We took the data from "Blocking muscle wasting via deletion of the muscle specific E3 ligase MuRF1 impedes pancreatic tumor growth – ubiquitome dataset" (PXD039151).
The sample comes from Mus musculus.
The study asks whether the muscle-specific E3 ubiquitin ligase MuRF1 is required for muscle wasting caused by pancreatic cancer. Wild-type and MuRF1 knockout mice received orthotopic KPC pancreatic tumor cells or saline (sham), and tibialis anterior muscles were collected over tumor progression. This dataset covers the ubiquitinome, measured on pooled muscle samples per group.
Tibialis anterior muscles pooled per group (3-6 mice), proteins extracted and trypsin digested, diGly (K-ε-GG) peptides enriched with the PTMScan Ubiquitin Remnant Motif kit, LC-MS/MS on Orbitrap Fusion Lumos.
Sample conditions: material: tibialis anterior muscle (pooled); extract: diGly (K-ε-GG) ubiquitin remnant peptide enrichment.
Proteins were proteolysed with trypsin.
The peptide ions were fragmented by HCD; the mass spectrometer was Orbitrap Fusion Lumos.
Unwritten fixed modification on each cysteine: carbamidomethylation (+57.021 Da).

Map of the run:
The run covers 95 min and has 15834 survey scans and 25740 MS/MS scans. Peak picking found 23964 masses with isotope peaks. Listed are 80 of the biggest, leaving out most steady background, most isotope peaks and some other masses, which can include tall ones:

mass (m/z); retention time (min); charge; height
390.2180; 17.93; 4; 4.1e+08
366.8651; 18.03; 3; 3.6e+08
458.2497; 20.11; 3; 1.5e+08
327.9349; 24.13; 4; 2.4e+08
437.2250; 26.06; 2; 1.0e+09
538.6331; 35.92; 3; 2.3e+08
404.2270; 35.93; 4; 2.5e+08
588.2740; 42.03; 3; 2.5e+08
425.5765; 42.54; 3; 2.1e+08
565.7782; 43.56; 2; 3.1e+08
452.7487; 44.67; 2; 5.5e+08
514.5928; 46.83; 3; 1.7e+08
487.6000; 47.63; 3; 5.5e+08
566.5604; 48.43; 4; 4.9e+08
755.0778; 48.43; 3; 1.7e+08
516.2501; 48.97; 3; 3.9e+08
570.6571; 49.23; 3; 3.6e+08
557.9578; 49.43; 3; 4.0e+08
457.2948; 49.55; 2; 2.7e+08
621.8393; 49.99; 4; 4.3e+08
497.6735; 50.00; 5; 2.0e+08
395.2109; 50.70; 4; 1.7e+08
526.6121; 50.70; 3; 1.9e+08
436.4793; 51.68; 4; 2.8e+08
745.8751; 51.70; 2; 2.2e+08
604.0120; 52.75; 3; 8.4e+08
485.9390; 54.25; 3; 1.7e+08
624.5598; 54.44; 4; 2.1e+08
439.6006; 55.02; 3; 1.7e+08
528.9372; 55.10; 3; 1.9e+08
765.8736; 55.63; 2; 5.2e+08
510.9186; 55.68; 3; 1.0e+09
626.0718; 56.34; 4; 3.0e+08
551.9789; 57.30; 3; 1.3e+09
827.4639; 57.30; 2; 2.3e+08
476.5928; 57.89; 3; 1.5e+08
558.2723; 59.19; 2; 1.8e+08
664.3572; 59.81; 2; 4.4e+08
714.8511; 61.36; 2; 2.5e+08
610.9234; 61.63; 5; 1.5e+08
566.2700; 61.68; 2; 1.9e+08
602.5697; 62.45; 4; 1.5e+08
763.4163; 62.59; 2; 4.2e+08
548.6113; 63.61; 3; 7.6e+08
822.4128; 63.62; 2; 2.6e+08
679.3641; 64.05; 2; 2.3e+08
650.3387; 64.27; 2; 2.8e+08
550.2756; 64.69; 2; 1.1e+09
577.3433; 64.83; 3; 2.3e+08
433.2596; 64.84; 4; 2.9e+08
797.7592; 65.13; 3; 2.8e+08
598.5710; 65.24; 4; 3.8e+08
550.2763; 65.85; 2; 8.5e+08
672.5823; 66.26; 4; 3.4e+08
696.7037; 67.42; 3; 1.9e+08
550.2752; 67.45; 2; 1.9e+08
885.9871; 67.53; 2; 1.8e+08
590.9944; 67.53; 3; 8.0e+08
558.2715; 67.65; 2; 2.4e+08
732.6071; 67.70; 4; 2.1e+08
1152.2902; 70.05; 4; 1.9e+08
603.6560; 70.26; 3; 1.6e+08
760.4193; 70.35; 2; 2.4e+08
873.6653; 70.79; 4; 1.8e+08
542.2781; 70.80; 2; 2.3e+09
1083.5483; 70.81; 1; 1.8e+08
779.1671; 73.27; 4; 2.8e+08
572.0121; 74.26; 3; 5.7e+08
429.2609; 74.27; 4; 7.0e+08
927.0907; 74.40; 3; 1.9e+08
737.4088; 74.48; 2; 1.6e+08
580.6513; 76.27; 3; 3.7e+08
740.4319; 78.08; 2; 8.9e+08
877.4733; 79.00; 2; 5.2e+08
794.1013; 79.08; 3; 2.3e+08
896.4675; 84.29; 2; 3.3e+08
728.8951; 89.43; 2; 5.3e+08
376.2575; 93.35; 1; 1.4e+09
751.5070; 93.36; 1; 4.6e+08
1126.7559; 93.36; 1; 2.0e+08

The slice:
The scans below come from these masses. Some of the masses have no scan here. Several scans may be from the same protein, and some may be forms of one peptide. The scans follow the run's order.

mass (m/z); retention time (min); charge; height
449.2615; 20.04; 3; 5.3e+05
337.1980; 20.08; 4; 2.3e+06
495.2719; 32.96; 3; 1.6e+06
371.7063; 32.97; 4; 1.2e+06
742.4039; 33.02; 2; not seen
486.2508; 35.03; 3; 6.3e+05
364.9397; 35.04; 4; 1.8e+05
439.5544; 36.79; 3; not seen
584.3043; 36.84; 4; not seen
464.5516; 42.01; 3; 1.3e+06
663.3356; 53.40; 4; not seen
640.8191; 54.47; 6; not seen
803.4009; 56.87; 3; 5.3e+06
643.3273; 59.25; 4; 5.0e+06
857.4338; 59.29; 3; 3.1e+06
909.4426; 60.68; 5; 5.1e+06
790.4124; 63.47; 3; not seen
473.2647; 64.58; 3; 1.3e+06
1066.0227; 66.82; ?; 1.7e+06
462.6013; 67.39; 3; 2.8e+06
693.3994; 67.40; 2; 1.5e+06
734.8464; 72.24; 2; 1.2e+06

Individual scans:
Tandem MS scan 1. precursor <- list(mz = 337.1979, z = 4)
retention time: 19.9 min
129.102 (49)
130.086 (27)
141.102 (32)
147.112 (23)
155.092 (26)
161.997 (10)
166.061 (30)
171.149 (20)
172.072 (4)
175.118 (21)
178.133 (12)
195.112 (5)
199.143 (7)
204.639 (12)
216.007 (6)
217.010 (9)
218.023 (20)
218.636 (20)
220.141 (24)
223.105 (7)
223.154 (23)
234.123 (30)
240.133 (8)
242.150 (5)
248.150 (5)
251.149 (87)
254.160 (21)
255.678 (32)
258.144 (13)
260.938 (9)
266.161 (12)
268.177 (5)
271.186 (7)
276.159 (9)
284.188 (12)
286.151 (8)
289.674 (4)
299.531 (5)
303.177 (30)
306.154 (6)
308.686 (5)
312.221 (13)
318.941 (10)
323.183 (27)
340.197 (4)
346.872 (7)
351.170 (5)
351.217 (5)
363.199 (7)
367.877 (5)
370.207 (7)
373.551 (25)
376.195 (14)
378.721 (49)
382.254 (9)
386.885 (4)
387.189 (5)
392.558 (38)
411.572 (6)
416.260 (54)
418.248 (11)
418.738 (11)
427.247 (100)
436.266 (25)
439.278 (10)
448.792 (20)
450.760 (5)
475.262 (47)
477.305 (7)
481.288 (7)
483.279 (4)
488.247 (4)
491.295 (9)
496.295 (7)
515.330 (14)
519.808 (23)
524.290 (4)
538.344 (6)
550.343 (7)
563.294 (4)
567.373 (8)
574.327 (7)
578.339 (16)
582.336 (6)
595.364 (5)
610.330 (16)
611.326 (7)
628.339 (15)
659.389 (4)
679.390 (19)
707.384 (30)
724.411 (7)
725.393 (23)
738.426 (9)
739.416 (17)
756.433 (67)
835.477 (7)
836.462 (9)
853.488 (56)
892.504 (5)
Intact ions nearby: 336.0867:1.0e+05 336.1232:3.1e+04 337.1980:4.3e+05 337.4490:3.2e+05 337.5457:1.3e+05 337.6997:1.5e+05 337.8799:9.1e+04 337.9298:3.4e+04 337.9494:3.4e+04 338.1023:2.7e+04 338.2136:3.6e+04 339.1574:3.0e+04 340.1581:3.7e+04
Shortlist:
1) LHK(+114.04)PPRVQEK: 99%
From: Alpha-actinin-3 (Actn3, O88990)
Ion assignments:
- 147.112: y1
- 756.433: y6
- 378.721: y6++
- 853.488: y7
- 427.247: y7++
- 251.149: b2
- 129.102: y1-H2O
- 130.086: y1-NH3
- 258.144: y2-H2O
- 387.189: y3-NH3
- 738.426: y6-H2O
- 370.207: y6-NH3++
- 835.477: y7-H2O
- 836.462: y7-NH3
- 418.738: y7-NH3++
- 223.154: a2
- 481.288: int(PRVQ)
- 578.339: int(PPRVQ)
- 610.330: int(PRVQE)
- 707.384: int(PPRVQE)

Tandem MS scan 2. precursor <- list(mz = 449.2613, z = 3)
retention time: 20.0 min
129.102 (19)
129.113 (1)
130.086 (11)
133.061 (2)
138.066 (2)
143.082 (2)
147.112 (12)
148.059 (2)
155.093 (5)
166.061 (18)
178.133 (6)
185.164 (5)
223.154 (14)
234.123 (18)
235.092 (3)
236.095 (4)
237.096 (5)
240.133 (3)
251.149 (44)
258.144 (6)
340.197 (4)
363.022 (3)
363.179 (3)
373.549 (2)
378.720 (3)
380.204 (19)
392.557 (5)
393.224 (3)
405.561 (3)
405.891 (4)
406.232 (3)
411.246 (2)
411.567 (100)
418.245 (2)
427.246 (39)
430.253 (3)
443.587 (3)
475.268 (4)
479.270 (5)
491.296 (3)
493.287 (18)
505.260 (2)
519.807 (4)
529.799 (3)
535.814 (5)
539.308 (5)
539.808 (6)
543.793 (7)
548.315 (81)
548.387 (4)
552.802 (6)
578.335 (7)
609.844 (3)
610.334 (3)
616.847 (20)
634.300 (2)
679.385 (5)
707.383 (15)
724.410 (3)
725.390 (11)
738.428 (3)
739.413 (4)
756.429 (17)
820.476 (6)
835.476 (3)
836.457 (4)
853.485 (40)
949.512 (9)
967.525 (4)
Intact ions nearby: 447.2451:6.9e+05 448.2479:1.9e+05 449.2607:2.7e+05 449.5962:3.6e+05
The same neutral mass as scan 1, in a different charge state and at about the same time. The peaks in common include that scan's b2, y1, y6, y6++, y7 and y7++.
Shortlist:
1) LHK(+114.04)PPRVQEK: 99%
From: Alpha-actinin-3 (Actn3, O88990)
Ion assignments:
- 147.112: y1
- 756.429: y6
- 378.720: y6++
- 853.485: y7
- 427.246: y7++
- 548.315: y8++
- 616.847: y9++
- 411.567: y9+++
- 251.149: b2
- 493.287: b3
- 535.814: b8++
- 129.102: y1-H2O
- 130.086: y1-NH3
- 258.144: y2-H2O
- 738.428: y6-H2O
- 739.413: y6-NH3
- 835.476: y7-H2O
- 836.457: y7-NH3
- 418.245: y7-H2O++
- 539.308: y8-H2O++
- 223.154: a2
- 443.587: precursor-NH3+++
- 340.197: int(K(+114.04)P)
- 380.204: int(HK(+114.04))
- 578.335: int(PPRVQ)
- 707.383: int(PPRVQE)
- 129.113: R immonium
- 539.808: y8-H2O++ iso1

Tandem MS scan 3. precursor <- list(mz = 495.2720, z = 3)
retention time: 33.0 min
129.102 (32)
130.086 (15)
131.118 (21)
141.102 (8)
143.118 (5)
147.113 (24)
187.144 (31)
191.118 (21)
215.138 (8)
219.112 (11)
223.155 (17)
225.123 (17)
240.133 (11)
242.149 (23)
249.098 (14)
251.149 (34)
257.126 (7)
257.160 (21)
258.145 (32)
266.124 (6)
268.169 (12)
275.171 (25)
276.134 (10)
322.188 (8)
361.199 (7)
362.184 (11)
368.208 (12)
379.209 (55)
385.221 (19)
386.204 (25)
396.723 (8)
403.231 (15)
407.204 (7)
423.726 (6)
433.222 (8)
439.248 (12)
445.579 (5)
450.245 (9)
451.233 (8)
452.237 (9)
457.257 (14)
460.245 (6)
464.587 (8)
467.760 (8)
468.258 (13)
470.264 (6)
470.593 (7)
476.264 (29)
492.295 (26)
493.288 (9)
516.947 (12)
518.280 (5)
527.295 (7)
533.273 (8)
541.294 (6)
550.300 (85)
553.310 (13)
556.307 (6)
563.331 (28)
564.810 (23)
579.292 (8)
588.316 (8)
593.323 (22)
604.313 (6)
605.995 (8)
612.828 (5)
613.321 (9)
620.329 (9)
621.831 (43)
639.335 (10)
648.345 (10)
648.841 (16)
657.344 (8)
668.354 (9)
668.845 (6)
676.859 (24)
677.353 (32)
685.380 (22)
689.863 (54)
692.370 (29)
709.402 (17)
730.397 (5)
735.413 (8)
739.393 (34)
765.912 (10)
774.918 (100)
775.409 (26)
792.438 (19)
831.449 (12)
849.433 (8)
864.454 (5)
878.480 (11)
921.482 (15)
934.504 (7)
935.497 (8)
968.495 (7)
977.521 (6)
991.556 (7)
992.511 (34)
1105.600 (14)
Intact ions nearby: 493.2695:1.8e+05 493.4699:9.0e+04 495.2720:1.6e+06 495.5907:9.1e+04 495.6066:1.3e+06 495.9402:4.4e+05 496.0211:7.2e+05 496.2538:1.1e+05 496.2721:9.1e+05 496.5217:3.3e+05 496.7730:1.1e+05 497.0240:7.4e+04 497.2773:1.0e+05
Shortlist:
1) LQHLAEK(+114.04)FQQK: 99%
From: Alpha-actinin-3 (Actn3, O88990)
Ion assignments:
- 147.113: y1
- 275.171: y2
- 403.231: y3
- 550.300: y4
- 792.438: y5
- 396.723: y5++
- 921.482: y6
- 992.511: y7
- 1105.600: y8
- 553.310: y8++
- 621.831: y9++
- 242.149: b2
- 379.209: b3
- 492.295: b4
- 563.331: b5
- 692.370: b6
- 934.504: b7
- 467.760: b7++
- 541.294: b8++
- 129.102: y1-H2O
- 130.086: y1-NH3
- 257.160: y2-H2O
- 258.145: y2-NH3
- 385.221: y3-H2O
- 386.204: y3-NH3
- 533.273: y4-NH3
- 775.409: y5-NH3
- 452.237: y6-H2O++
- 612.828: y9-H2O++
- 613.321: y9-NH3++
- 676.859: y10-H2O++
- 677.353: y10-NH3++
- 225.123: b2-NH3
- 361.199: b3-H2O
- 362.184: b3-NH3
- 223.155: int(HL-CO)
- 251.149: int(HL)
- 257.126: int(QQ)
- 266.124: int(QH)
- 276.134: int(FQ)
- 322.188: int(HLA)
- 450.245: int(QHLA)
- 451.233: int(HLAE)
- 556.307: int(LAEK(+114.04))

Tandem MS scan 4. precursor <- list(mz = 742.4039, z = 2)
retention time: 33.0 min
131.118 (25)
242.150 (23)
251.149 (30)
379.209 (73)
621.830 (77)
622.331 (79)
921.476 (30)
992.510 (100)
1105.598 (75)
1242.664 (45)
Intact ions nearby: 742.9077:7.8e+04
The same neutral mass as scan 3, at another charge and at about the same time. The peaks in common include scan 3's b2, b3, y6, y7, y8 and y9++.
Shortlist:
1) LQHLAEK(+114.04)FQQK: 75%
2) LQHLAEKFQQK(+114.04): 10%
From: Alpha-actinin-3 (Actn3, O88990)
Ion assignments (top candidate):
- 921.476: y6
- 992.510: y7
- 1105.598: y8
- 1242.664: y9
- 621.830: y9++
- 242.150: b2
- 379.209: b3
- 251.149: int(HL)
- 622.331: y9++ iso1

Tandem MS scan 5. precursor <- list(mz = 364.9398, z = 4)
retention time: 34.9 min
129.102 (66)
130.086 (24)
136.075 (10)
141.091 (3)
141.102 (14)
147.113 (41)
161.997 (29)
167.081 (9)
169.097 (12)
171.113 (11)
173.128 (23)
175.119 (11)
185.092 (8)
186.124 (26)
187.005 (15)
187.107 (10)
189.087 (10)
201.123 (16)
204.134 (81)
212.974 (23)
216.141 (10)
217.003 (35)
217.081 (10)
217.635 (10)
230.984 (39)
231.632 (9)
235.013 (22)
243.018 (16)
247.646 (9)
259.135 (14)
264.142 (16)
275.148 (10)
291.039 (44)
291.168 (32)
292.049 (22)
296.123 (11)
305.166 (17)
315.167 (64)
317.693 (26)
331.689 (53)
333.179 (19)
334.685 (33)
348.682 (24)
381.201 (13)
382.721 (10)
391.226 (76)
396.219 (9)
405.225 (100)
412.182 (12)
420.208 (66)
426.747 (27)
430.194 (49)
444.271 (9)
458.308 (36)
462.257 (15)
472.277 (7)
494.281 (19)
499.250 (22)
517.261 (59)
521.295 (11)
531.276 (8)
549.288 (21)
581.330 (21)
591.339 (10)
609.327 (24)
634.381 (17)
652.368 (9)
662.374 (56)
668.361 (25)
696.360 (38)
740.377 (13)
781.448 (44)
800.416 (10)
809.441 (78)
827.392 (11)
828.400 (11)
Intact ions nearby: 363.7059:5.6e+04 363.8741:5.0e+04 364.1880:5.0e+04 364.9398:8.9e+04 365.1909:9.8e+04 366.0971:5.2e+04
Shortlist:
1) LSHRPAFMPSEGK: 99%
From: Alpha-actinin-3 (Actn3, O88990)
Ion assignments:
- 147.113: y1
- 204.134: y2
- 333.179: y3
- 420.208: y4
- 517.261: y5
- 259.135: y5++
- 201.123: b2
- 494.281: b4
- 247.646: b4++
- 591.339: b5
- 662.374: b6
- 331.689: b6++
- 809.441: b7
- 405.225: b7++
- 129.102: y1-H2O
- 130.086: y1-NH3
- 186.124: y2-H2O
- 187.107: y2-NH3
- 315.167: y3-H2O
- 499.250: y5-H2O
- 396.219: b7-H2O++
- 173.128: a2
- 634.381: a6
- 781.448: a7
- 141.102: int(PA-CO)
- 167.081: int(PS-H2O)
- 169.097: int(PA)
- 185.092: int(PS)
- 189.087: int(SE-CO)
- 217.081: int(SE)
- 381.201: int(SHR)
- 462.257: int(HRPA)

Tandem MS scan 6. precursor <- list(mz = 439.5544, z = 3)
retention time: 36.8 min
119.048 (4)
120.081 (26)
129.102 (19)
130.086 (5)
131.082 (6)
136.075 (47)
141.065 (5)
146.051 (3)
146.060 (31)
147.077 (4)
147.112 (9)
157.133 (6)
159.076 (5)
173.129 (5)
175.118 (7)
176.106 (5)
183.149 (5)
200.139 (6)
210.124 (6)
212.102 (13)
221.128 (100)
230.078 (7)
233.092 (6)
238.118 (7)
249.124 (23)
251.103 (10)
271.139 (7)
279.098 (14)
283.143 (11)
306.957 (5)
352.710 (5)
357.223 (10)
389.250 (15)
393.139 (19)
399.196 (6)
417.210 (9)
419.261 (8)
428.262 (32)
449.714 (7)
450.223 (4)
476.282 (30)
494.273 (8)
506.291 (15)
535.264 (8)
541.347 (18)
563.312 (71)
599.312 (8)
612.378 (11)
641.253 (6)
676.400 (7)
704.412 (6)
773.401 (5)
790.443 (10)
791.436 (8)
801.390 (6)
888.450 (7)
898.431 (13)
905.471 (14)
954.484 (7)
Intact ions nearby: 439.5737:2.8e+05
Shortlist:
1) TFYDNLSSK(+114.04)K: 99%
From: Cytosolic 5'-nucleotidase 1A (Nt5c1a, A3KFX0)
Ion assignments:
- 147.112: y1
- 389.250: y2
- 476.282: y3
- 563.312: y4
- 676.400: y5
- 790.443: y6
- 905.471: y7
- 249.124: b2
- 641.253: b5
- 129.102: y1-H2O
- 130.086: y1-NH3
- 773.401: y6-NH3
- 888.450: y7-NH3
- 221.128: a2
- 230.078: int(DN)
- 251.103: int(YD-CO)
- 279.098: int(YD)
- 393.139: int(YDN)
- 399.196: int(SSK(+114.04)-H2O)
- 417.210: int(SSK(+114.04))
- 120.081: F immonium
- 136.075: Y immonium

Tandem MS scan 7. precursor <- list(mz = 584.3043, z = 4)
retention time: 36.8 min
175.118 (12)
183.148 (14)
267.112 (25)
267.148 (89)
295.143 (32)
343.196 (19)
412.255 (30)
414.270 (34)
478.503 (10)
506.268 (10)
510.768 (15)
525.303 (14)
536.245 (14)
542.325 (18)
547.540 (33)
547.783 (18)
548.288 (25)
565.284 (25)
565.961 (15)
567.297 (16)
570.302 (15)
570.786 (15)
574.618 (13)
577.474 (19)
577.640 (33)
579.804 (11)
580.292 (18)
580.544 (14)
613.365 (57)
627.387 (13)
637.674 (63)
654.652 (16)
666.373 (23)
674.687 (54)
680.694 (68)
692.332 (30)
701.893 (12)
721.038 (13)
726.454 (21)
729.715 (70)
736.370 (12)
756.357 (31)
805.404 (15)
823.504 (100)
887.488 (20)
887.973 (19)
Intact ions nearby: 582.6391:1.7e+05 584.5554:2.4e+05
Shortlist:
1) FFEHEK(+114.04)AHENKPLAQGPLK: 90%
2) FFEHEKAHENK(+114.04)PLAQGPLK: 10%
From: Cytosolic 5'-nucleotidase 1A (Nt5c1a, A3KFX0)
Ion assignments (top candidate):
- 414.270: y4
- 542.325: y5
- 613.365: y6
- 726.454: y7
- 823.504: y8
- 412.255: y8++
- 666.373: y12++
- 701.893: y13++
- 887.488: y15++
- 637.674: y16+++
- 680.694: y17+++
- 510.768: y17++++
- 729.715: y18+++
- 547.540: y18++++
- 295.143: b2
- 756.357: b11++
- 574.618: b13+++
- 692.332: b17+++
- 525.303: y5-NH3
- 267.148: a2
- 579.804: precursor-H2O++++

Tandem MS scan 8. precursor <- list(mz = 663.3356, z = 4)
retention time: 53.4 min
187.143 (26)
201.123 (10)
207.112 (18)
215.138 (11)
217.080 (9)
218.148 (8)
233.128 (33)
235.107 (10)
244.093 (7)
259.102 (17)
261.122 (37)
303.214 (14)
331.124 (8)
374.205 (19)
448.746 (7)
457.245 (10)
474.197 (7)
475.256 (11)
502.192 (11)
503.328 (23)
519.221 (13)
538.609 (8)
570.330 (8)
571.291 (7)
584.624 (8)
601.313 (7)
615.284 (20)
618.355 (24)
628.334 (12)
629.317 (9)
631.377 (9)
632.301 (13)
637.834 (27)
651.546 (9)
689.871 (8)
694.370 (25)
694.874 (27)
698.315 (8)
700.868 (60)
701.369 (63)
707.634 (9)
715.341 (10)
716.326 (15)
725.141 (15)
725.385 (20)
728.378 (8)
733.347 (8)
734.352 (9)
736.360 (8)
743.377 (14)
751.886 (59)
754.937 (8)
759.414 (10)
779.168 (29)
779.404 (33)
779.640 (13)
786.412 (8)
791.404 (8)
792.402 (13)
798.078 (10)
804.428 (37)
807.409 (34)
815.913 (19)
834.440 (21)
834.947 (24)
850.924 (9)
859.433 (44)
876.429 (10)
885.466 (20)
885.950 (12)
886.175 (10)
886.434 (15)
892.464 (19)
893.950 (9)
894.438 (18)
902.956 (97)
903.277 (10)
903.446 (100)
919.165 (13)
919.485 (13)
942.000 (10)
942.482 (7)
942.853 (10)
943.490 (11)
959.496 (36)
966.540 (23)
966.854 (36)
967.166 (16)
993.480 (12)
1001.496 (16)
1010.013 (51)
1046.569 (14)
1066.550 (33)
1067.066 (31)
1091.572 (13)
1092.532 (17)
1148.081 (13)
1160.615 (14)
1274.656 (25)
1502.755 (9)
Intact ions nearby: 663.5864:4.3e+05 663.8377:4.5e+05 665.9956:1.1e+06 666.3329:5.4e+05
Shortlist:
1) SGNPYITLSSQDINNK(+114.04)WDTVRK: 99%
From: Alpha-actinin-3 (Actn3, O88990)
Ion assignments:
- 303.214: y2
- 503.328: y4
- 618.355: y5
- 804.428: y6
- 1046.569: y7
- 1160.615: y8
- 1274.656: y9
- 637.834: y9++
- 694.370: y10++
- 1502.755: y11
- 751.886: y11++
- 815.913: y12++
- 859.433: y13++
- 902.956: y14++
- 959.496: y15++
- 1010.013: y16++
- 1066.550: y17++
- 1148.081: y18++
- 798.078: y19+++
- 259.102: b3
- 519.221: b5
- 632.301: b6
- 733.347: b7
- 786.412: y6-H2O
- 629.317: y9-NH3++
- 743.377: y11-NH3++
- 807.409: y12-NH3++
- 850.924: y13-NH3++
- 893.950: y14-H2O++
- 894.438: y14-NH3++
- 1001.496: y16-NH3++
- 502.192: b5-NH3
- 615.284: b6-NH3
- 715.341: b7-H2O
- 716.326: b7-NH3
- 187.143: int(IT-CO)
- 201.123: int(LS)
- 215.138: int(IT)
- 217.080: int(DT)
- 233.128: int(PY-CO)
- 244.093: int(QD)
- 261.122: int(PY)
- 331.124: int(SQD)
- 374.205: int(PYI)
- 475.256: int(PYIT)
- 694.874: y10++ iso1

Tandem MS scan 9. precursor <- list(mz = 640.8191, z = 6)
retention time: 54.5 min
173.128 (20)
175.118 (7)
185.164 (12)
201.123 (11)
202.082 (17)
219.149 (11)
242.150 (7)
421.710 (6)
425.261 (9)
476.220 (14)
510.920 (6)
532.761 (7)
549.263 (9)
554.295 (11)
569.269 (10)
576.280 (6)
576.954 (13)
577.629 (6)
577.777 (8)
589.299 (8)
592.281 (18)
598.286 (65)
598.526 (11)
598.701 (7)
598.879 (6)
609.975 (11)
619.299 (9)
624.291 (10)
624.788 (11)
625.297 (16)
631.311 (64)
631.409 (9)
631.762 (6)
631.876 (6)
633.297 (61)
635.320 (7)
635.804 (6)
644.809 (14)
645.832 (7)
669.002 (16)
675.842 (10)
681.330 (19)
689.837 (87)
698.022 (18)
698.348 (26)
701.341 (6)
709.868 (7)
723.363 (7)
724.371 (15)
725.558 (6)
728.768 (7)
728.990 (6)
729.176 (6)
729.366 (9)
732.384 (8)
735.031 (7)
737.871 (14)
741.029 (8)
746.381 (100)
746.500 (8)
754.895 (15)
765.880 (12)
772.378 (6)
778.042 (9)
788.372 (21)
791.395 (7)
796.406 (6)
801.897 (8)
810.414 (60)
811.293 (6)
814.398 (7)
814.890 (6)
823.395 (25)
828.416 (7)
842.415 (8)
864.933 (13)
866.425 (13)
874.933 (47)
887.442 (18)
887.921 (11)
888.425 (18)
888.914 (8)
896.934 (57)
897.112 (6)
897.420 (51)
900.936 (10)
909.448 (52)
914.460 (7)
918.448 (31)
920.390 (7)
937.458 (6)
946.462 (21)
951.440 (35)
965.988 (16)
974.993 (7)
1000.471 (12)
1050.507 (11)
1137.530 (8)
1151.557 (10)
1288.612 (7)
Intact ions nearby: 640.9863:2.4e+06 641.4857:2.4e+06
Shortlist:
1) SNIDRLEGDHQLLQESLVFDNKHTVYSM(+15.99)EHIR: 99%
From: Alpha-actinin-3 (Actn3, O88990)
Ion assignments:
- 175.118: y1
- 425.261: y3
- 701.341: y5
- 788.372: y6
- 951.440: y7
- 476.220: y7++
- 1050.507: y8
- 1151.557: y9
- 576.280: y9++
- 1288.612: y10
- 644.809: y10++
- 765.880: y12++
- 510.920: y12+++
- 823.395: y13++
- 549.263: y13+++
- 896.934: y14++
- 598.286: y14+++
- 946.462: y15++
- 631.311: y15+++
- 669.002: y16+++
- 698.022: y17+++
- 741.029: y18+++
- 202.082: b2
- 828.416: b7
- 1000.471: b9
- 1137.530: b10
- 569.269: b10++
- 633.297: b11++
- 689.837: b12++
- 746.381: b13++
- 810.414: b14++
- 874.933: b15++
- 918.448: b16++
- 974.993: b17++
- 732.384: b19+++
- 897.112: b23+++
- 724.371: y6-CH4SO
- 887.442: y7-CH4SO
- 635.804: y10-H2O++
- 791.395: y13-CH4SO++
- 814.398: y13-H2O++
- 814.890: y13-NH3++
- 864.933: y14-CH4SO++
- 887.921: y14-H2O++
- 888.425: y14-NH3++
- 914.460: y15-CH4SO++
- 937.458: y15-H2O++
- 624.291: b11-H2O++
- 624.788: b11-NH3++
- 681.330: b12-NH3++
- 737.871: b13-NH3++
- 801.897: b14-NH3++
- 866.425: b15-NH3++
- 909.448: b16-H2O++
- 965.988: b17-H2O++
- 173.128: int(SL-CO)
- 201.123: int(SL)
- 242.150: int(QL)

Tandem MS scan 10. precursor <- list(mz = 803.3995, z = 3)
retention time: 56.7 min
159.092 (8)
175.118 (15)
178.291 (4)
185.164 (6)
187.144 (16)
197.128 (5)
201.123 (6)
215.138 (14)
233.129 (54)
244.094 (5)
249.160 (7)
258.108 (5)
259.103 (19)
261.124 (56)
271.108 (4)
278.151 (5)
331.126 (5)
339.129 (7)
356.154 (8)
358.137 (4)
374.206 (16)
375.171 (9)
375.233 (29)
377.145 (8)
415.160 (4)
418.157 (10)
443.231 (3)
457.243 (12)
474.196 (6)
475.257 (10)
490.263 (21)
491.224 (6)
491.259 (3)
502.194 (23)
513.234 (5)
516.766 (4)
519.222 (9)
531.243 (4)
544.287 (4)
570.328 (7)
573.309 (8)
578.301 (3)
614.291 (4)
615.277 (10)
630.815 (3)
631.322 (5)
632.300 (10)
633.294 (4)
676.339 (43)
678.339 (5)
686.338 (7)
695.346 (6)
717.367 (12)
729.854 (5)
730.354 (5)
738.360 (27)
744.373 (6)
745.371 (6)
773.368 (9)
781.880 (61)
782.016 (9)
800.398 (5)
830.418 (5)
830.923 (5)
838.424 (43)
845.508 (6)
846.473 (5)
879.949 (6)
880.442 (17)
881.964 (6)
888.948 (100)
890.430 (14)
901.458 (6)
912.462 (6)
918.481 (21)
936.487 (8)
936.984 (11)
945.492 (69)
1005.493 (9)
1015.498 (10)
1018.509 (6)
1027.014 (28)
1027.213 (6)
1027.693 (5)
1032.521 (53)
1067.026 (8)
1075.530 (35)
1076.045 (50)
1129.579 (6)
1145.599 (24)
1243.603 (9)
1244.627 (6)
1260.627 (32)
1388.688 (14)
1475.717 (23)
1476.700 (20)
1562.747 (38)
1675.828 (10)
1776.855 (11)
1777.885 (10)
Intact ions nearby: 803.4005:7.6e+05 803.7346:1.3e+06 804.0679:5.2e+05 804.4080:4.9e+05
Compared with scan 8, the neutral mass is about 242.14 Da lighter. Recurring here: that scan's b3, b5 and b6. Shifted by that mass, divided by the ion's charge: that scan's y8 to 918.481 (y7 here), y9 to 1032.521 (y8 here), y9++ to 516.766 (y8++ here), y10++ to 573.309 (y9++ here), y11 to 1260.627 (y10 here).
Shortlist:
1) SGNPYITLSSQDINNKWDTVR: 99%
From: Alpha-actinin-3 (Actn3, O88990)
Ion assignments:
- 175.118: y1
- 375.233: y3
- 490.263: y4
- 676.339: y5
- 918.481: y7
- 1032.521: y8
- 516.766: y8++
- 1145.599: y9
- 573.309: y9++
- 1260.627: y10
- 630.815: y10++
- 1388.688: y11
- 1475.717: y12
- 738.360: y12++
- 1562.747: y13
- 781.880: y13++
- 1675.828: y14
- 838.424: y14++
- 1776.855: y15
- 888.948: y15++
- 945.492: y16++
- 1027.014: y17++
- 1075.530: y18++
- 717.367: y18+++
- 259.103: b3
- 356.154: b4
- 519.222: b5
- 632.300: b6
- 901.458: y7-NH3
- 1015.498: y8-NH3
- 1243.603: y10-NH3
- 686.338: y11-NH3++
- 729.854: y12-NH3++
- 773.368: y13-NH3++
- 879.949: y15-H2O++
- 880.442: y15-NH3++
- 936.487: y16-H2O++
- 936.984: y16-NH3++
- 1018.509: y17-NH3++
- 1067.026: y18-NH3++
- 339.129: b4-NH3
- 502.194: b5-NH3
- 614.291: b6-H2O
- 615.277: b6-NH3
- 491.224: a5
- 187.144: int(IT-CO)
- 197.128: int(IT-H2O)
- 201.123: int(LS)
- 215.138: int(IT)
- 233.129: int(PY-CO)
- 244.094: int(QD)
- 261.124: int(PY)
- 331.126: int(SQD)
- 374.206: int(PYI)
- 418.157: int(SSQD)
- 475.257: int(PYIT)
- 159.092: W immonium
- 730.354: y12-NH3++ iso1

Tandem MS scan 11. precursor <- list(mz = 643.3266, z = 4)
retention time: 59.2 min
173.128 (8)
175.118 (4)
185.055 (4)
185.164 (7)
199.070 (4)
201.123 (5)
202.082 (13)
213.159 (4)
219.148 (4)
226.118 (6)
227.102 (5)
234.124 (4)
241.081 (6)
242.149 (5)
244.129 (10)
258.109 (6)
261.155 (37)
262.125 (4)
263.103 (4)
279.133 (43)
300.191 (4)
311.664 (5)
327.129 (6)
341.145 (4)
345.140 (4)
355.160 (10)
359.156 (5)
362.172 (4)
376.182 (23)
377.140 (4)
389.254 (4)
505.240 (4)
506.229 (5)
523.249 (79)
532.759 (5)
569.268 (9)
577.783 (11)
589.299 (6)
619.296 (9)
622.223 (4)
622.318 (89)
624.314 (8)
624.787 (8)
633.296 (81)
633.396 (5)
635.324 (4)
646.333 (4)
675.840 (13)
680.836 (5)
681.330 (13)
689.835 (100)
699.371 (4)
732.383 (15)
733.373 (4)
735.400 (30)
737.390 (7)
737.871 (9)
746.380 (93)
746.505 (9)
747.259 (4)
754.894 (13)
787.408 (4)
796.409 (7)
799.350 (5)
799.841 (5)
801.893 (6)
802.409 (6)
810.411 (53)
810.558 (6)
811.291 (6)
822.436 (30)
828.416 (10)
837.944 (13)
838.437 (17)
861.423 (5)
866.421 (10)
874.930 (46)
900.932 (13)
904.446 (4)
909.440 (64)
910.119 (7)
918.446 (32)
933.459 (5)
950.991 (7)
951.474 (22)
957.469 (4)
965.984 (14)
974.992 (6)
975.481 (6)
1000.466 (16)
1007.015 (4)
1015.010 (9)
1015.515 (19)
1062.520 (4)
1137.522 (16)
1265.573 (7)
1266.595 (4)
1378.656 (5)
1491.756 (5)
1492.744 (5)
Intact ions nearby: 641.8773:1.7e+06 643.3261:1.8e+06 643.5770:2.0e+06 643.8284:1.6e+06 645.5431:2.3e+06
Compared with scan 9, the neutral mass is about 1269.59 Da lighter. The peaks in common include scan 9's b11++, b12++, b13++, b14++, b15++, b16++, b17++ and b19+++. Moved by the same mass, divided by the ion's charge: that scan's y15++ to 311.664 (y5++ here).
Shortlist:
1) SNIDRLEGDHQLLQESLVFDNK: 99%
From: Alpha-actinin-3 (Actn3, O88990)
Ion assignments:
- 261.155: y2
- 376.182: y3
- 523.249: y4
- 262.125: y4++
- 622.318: y5
- 311.664: y5++
- 735.400: y6
- 822.436: y7
- 951.474: y8
- 202.082: b2
- 699.371: b6
- 828.416: b7
- 1000.466: b9
- 1137.522: b10
- 569.268: b10++
- 1265.573: b11
- 633.296: b11++
- 1378.656: b12
- 689.835: b12++
- 1491.756: b13
- 746.380: b13++
- 810.411: b14++
- 874.930: b15++
- 918.446: b16++
- 974.992: b17++
- 732.383: b19+++
- 244.129: y2-NH3
- 359.156: y3-NH3
- 505.240: y4-H2O
- 506.229: y4-NH3
- 933.459: y8-H2O
- 1062.520: y9-NH3
- 185.055: b2-NH3
- 624.787: b11-NH3++
- 680.836: b12-H2O++
- 681.330: b12-NH3++
- 737.871: b13-NH3++
- 801.893: b14-NH3++
- 866.421: b15-NH3++
- 909.440: b16-H2O++
- 965.984: b17-H2O++
- 1015.515: b18-H2O++
- 173.128: int(SL-CO)
- 185.164: int(LV-CO)
- 201.123: int(SL)
- 213.159: int(LV)
- 242.149: int(QL)
- 258.109: int(QE)
- 263.103: int(FD)
- 300.191: int(SLV)
- 327.129: int(QES-H2O)
- 345.140: int(QES)
- 362.172: int(VFD)

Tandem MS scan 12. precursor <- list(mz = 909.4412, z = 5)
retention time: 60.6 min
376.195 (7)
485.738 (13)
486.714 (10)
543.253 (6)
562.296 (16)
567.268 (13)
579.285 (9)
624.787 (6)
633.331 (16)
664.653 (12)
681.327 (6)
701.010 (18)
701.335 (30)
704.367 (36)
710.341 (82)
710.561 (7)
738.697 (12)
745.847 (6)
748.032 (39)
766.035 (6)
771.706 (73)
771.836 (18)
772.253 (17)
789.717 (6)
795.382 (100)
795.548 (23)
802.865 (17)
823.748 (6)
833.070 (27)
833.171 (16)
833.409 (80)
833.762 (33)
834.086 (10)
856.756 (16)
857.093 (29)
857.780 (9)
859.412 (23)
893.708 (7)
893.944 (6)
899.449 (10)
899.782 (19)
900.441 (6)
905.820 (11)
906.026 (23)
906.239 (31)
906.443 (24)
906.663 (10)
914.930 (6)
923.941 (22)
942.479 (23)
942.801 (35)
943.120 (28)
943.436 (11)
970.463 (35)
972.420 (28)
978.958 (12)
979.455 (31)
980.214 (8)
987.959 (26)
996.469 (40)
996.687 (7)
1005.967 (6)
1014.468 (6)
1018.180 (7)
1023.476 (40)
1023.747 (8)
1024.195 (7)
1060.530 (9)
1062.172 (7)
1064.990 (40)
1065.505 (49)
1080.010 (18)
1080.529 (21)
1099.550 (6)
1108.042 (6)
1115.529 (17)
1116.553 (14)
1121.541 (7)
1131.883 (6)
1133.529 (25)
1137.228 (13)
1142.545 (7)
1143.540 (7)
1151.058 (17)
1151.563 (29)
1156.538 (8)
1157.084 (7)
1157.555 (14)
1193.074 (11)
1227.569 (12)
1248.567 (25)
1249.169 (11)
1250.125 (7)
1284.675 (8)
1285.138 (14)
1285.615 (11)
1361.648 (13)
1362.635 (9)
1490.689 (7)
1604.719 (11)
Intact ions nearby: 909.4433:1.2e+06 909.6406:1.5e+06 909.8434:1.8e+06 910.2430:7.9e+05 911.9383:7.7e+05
Shortlist:
1) RHEAFESDLAAHQDRVEHIAALAQELNELDYHEAASVNSR via the M+1 peak: 65%
2) RHEAFESDLAAHQDR(+0.98)VEHIAALAQELNELDYHEAASVNSR: 10%
3) RHEAFESDLAAHQ(+0.98)DRVEHIAALAQELNELDYHEAASVNSR: 10%
From: Alpha-actinin-3 (Actn3, O88990), if the peptide is right
Ion assignments (top candidate):
- 376.195: y3
- 562.296: y5
- 633.331: y6
- 704.367: y7
- 833.409: y8
- 970.463: y9
- 485.738: y9++
- 1133.529: y10
- 567.268: y10++
- 1248.567: y11
- 624.787: y11++
- 1361.648: y12
- 681.327: y12++
- 1490.689: y13
- 745.847: y13++
- 1604.719: y14
- 802.865: y14++
- 859.412: y15++
- 923.941: y16++
- 987.959: y17++
- 1023.476: y18++
- 1080.010: y19++
- 1115.529: y20++
- 1151.058: y21++
- 972.420: b8
- 486.714: b8++
- 543.253: b9++
- 1156.538: b10
- 1227.569: b11
- 996.469: b17++
- 664.653: b17+++
- 1064.990: b18++
- 710.341: b18+++
- 1121.541: b19++
- 748.032: b19+++
- 771.706: b20+++
- 795.382: b21+++
- 833.070: b22+++
- 856.756: b23+++
- 899.449: b24+++
- 942.479: b25+++
- 1018.180: b27+++
- 1137.228: b30+++
- 914.930: y16-H2O++
- 978.958: y17-H2O++
- 979.455: y17-NH3++
- 1014.468: y18-H2O++
- 1142.545: y21-NH3++
- 905.820: precursor-NH3^5
- 857.093: b23+++ iso1
- 899.782: b24+++ iso1
- 906.026: precursor-NH3^5 iso1
- 1151.563: y21++ iso1

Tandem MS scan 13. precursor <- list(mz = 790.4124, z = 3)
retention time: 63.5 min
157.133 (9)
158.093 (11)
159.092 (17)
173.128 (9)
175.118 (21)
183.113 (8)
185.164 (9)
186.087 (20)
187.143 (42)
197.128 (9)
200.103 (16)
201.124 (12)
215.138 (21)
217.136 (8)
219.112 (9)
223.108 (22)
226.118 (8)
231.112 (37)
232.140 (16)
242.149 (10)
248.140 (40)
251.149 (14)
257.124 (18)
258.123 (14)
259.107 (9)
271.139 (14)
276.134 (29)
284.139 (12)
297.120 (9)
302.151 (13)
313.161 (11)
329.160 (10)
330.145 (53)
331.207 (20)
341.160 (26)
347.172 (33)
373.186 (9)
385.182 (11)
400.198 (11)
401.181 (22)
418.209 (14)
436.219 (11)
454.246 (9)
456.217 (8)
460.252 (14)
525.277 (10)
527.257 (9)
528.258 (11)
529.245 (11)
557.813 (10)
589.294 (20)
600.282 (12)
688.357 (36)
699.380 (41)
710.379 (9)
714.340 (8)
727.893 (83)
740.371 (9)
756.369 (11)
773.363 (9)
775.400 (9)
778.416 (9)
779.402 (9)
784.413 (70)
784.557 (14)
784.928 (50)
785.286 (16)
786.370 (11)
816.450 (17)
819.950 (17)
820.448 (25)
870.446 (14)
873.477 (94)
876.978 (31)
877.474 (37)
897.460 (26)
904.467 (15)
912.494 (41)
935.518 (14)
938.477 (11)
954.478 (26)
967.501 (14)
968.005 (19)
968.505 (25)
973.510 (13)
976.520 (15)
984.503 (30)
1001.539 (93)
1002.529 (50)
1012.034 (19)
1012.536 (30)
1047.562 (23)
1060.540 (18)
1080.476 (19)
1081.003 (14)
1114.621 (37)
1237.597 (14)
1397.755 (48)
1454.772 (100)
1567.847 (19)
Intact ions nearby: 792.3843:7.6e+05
Shortlist:
1) QFAAQANAIGPWIQGKVEEVGR: 90%
From: Alpha-actinin-3 (Actn3, O88990)
Ion assignments:
- 175.118: y1
- 232.140: y2
- 331.207: y3
- 460.252: y4
- 589.294: y5
- 688.357: y6
- 816.450: y7
- 873.477: y8
- 1001.539: y9
- 1114.621: y10
- 557.813: y10++
- 1397.755: y12
- 699.380: y12++
- 1454.772: y13
- 727.893: y13++
- 1567.847: y14
- 819.950: y15++
- 876.978: y16++
- 912.494: y17++
- 976.520: y18++
- 1012.034: y19++
- 1047.562: y20++
- 276.134: b2
- 347.172: b3
- 418.209: b4
- 158.093: y1-NH3
- 984.503: y9-NH3
- 968.005: y18-NH3++
- 258.123: b2-H2O
- 259.107: b2-NH3
- 329.160: b3-H2O
- 330.145: b3-NH3
- 400.198: b4-H2O
- 401.181: b4-NH3
- 528.258: b5-H2O
- 529.245: b5-NH3
- 600.282: b6-NH3
- 897.460: b9-H2O
- 954.478: b10-H2O
- 1237.597: b12-H2O
- 1060.540: b20-H2O++
- 248.140: a2
- 784.413: precursor-H2O+++
- 186.087: int(AN)
- 200.103: int(AQ)
- 219.112: int(FA)
- 242.149: int(IQ)
- 257.124: int(ANA)
- 271.139: int(AAQ)
- 284.139: int(PW)
- 341.160: int(GPW)
- 385.182: int(AQAN)
- 454.246: int(IGPW)
- 159.092: W immonium
- 820.448: y15++ iso1
- 877.474: y16++ iso1
- 968.505: y18-NH3++ iso1
- 1012.536: y19++ iso1

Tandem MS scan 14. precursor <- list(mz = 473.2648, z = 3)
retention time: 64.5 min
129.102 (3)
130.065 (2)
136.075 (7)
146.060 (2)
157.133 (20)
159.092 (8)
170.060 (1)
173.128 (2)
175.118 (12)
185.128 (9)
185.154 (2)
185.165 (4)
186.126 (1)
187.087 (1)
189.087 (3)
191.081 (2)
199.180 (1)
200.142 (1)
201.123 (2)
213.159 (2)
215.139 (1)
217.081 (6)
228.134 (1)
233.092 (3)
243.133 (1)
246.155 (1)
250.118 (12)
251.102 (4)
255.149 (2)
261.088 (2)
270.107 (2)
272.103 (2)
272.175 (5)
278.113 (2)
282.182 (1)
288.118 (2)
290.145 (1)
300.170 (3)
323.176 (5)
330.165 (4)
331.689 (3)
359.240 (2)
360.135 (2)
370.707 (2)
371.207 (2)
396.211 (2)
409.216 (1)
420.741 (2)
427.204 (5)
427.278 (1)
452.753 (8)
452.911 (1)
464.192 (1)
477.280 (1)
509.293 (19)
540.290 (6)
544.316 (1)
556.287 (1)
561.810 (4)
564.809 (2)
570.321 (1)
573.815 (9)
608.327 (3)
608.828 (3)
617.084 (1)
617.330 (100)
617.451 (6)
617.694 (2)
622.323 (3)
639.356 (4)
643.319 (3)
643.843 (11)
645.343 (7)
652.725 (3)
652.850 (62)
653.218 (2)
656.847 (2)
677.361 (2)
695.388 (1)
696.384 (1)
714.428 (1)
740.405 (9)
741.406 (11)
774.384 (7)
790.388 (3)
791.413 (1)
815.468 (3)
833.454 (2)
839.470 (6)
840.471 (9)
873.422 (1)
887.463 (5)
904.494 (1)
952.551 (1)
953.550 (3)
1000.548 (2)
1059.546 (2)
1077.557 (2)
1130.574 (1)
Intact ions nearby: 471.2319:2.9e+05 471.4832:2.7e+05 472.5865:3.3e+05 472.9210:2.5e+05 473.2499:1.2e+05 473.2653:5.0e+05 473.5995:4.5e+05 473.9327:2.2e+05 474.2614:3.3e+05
Shortlist:
1) LASELLEW(+31.99)IRR: 90%
From: Alpha-actinin-3 (Actn3, O88990) (or a close relative)
Ion assignments:
- 175.118: y1
- 331.689: y4++
- 791.413: y5
- 396.211: y5++
- 904.494: y6
- 452.753: y6++
- 509.293: y7++
- 573.815: y8++
- 617.330: y9++
- 652.850: y10++
- 185.128: b2
- 427.278: y3-NH3
- 645.343: y4-NH3
- 323.176: y4-NH3++
- 774.384: y5-NH3
- 887.463: y6-NH3
- 1000.548: y7-NH3
- 564.809: y8-H2O++
- 608.327: y9-H2O++
- 643.843: y10-H2O++
- 157.133: a2
- 189.087: int(SE-CO)
- 215.139: int(EL-CO)
- 217.081: int(SE)
- 243.133: int(EL)
- 270.107: int(ASE-H2O)
- 288.118: int(ASE)
- 330.165: int(SEL)
- 159.092: W immonium
- 608.828: y9-H2O++ iso1

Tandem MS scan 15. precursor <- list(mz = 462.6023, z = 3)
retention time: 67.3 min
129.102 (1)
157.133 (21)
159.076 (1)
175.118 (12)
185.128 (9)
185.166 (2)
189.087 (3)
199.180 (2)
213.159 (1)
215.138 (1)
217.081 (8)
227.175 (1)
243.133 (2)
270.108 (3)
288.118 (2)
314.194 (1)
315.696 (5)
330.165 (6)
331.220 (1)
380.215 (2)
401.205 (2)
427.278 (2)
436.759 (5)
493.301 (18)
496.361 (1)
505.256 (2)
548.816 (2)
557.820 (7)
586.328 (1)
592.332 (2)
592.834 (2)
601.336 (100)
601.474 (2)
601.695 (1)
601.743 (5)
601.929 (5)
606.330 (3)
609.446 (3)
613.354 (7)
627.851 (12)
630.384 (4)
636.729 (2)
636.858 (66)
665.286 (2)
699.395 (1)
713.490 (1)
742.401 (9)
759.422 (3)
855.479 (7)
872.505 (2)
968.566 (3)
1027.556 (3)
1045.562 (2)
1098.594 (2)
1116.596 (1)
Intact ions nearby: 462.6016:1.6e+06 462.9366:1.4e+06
Relative to scan 14, this peptide measures about 31.99 Da lighter. Shared peaks include that scan's b2 and y1. Moved by the same mass, divided by the ion's charge: scan 14's y4++ to 315.696, y5 to 759.422, y5++ to 380.215, y6 to 872.505, y6++ to 436.759.
Shortlist:
1) LASELLEWIRR: 99%
From: Alpha-actinin-3 (Actn3, O88990) (or a close relative)
Ion assignments:
- 175.118: y1
- 331.220: y2
- 630.384: y4
- 315.696: y4++
- 759.422: y5
- 380.215: y5++
- 872.505: y6
- 436.759: y6++
- 493.301: y7++
- 557.820: y8++
- 601.336: y9++
- 636.858: y10++
- 185.128: b2
- 401.205: b4
- 314.194: y2-NH3
- 427.278: y3-NH3
- 613.354: y4-NH3
- 742.401: y5-NH3
- 855.479: y6-NH3
- 968.566: y7-NH3
- 548.816: y8-H2O++
- 592.332: y9-H2O++
- 592.834: y9-NH3++
- 627.851: y10-H2O++
- 157.133: a2
- 159.076: int(AS)
- 189.087: int(SE-CO)
- 199.180: int(LL-CO)
- 215.138: int(EL-CO)
- 217.081: int(SE)
- 227.175: int(LL)
- 243.133: int(EL)
- 270.108: int(ASE-H2O)
- 288.118: int(ASE)
- 330.165: int(SEL)

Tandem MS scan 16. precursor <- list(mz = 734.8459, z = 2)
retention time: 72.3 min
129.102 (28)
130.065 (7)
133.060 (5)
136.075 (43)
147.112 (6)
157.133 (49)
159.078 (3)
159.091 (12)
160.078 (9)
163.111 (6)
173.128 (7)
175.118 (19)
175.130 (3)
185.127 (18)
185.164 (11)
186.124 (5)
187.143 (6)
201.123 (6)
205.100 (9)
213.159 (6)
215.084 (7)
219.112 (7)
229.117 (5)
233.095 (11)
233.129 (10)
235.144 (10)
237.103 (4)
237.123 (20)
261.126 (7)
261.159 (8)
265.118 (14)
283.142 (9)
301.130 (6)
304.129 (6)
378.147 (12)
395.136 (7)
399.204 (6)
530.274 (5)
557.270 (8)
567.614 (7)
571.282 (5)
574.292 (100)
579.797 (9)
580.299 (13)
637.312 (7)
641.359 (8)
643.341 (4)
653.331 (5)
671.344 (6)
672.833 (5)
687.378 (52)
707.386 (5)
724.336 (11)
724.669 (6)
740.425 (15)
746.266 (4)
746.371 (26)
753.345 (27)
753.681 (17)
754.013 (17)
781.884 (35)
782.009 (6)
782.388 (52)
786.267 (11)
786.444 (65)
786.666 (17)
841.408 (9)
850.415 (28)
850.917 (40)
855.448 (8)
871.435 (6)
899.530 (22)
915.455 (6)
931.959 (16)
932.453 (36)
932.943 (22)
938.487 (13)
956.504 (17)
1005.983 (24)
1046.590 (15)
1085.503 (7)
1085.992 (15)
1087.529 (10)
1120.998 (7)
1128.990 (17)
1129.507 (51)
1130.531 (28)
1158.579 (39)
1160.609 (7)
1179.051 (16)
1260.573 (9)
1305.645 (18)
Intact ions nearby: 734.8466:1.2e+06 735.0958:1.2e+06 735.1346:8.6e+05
Shortlist: no peptide assigned

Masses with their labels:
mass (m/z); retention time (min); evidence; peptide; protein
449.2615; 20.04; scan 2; LHK(+114.04)PPRVQEK; Actn3
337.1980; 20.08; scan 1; LHK(+114.04)PPRVQEK; Actn3
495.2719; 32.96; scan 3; LQHLAEK(+114.04)FQQK; Actn3
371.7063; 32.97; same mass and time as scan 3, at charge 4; LQHLAEK(+114.04)FQQK; Actn3
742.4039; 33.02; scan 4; LQHLAEK(+114.04)FQQK (site uncertain); Actn3
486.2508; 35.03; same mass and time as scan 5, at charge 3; LSHRPAFMPSEGK; Actn3
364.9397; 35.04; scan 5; LSHRPAFMPSEGK; Actn3
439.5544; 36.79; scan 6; TFYDNLSSK(+114.04)K; Nt5c1a
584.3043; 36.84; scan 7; FFEHEK(+114.04)AHENKPLAQGPLK (site uncertain); Nt5c1a
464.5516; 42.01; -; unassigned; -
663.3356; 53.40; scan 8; SGNPYITLSSQDINNK(+114.04)WDTVRK; Actn3
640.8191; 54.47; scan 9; SNIDRLEGDHQLLQESLVFDNKHTVYSM(+15.99)EHIR; Actn3
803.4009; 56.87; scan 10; SGNPYITLSSQDINNKWDTVR; Actn3
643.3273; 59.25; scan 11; SNIDRLEGDHQLLQESLVFDNK; Actn3
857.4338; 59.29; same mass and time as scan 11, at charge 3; SNIDRLEGDHQLLQESLVFDNK; Actn3
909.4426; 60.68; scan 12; RHEAFESDLAAHQDRVEHIAALAQELNELDYHEAASVNSR via the M+1 peak (uncertain); Actn3, if the peptide is right
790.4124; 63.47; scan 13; QFAAQANAIGPWIQGKVEEVGR; Actn3
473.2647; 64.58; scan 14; LASELLEW(+31.99)IRR; Actn3 (or a close relative)
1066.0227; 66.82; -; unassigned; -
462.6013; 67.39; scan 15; LASELLEWIRR; Actn3 (or a close relative)
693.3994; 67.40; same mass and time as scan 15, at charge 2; LASELLEWIRR; Actn3 (or a close relative)
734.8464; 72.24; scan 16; unassigned; -

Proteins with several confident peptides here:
- Scans 1, 2, 3, 4, 5, 8, 9, 10, 11, 13, 14 and 15: 9 peptides of Alpha-actinin-3 (Actn3, O88990). These scans cover residues 295-305, 335-344, 360-372, 405-415, 601-622, 647-668 and 696-727 of its 900 residues. 1 of the peptides could also come from a close relative. Scan 12 may belong here too.
- Scans 6 and 7: 2 peptides of Cytosolic 5'-nucleotidase 1A (Nt5c1a, A3KFX0). These scans cover residues 29-38 and 230-248 of its 365 residues.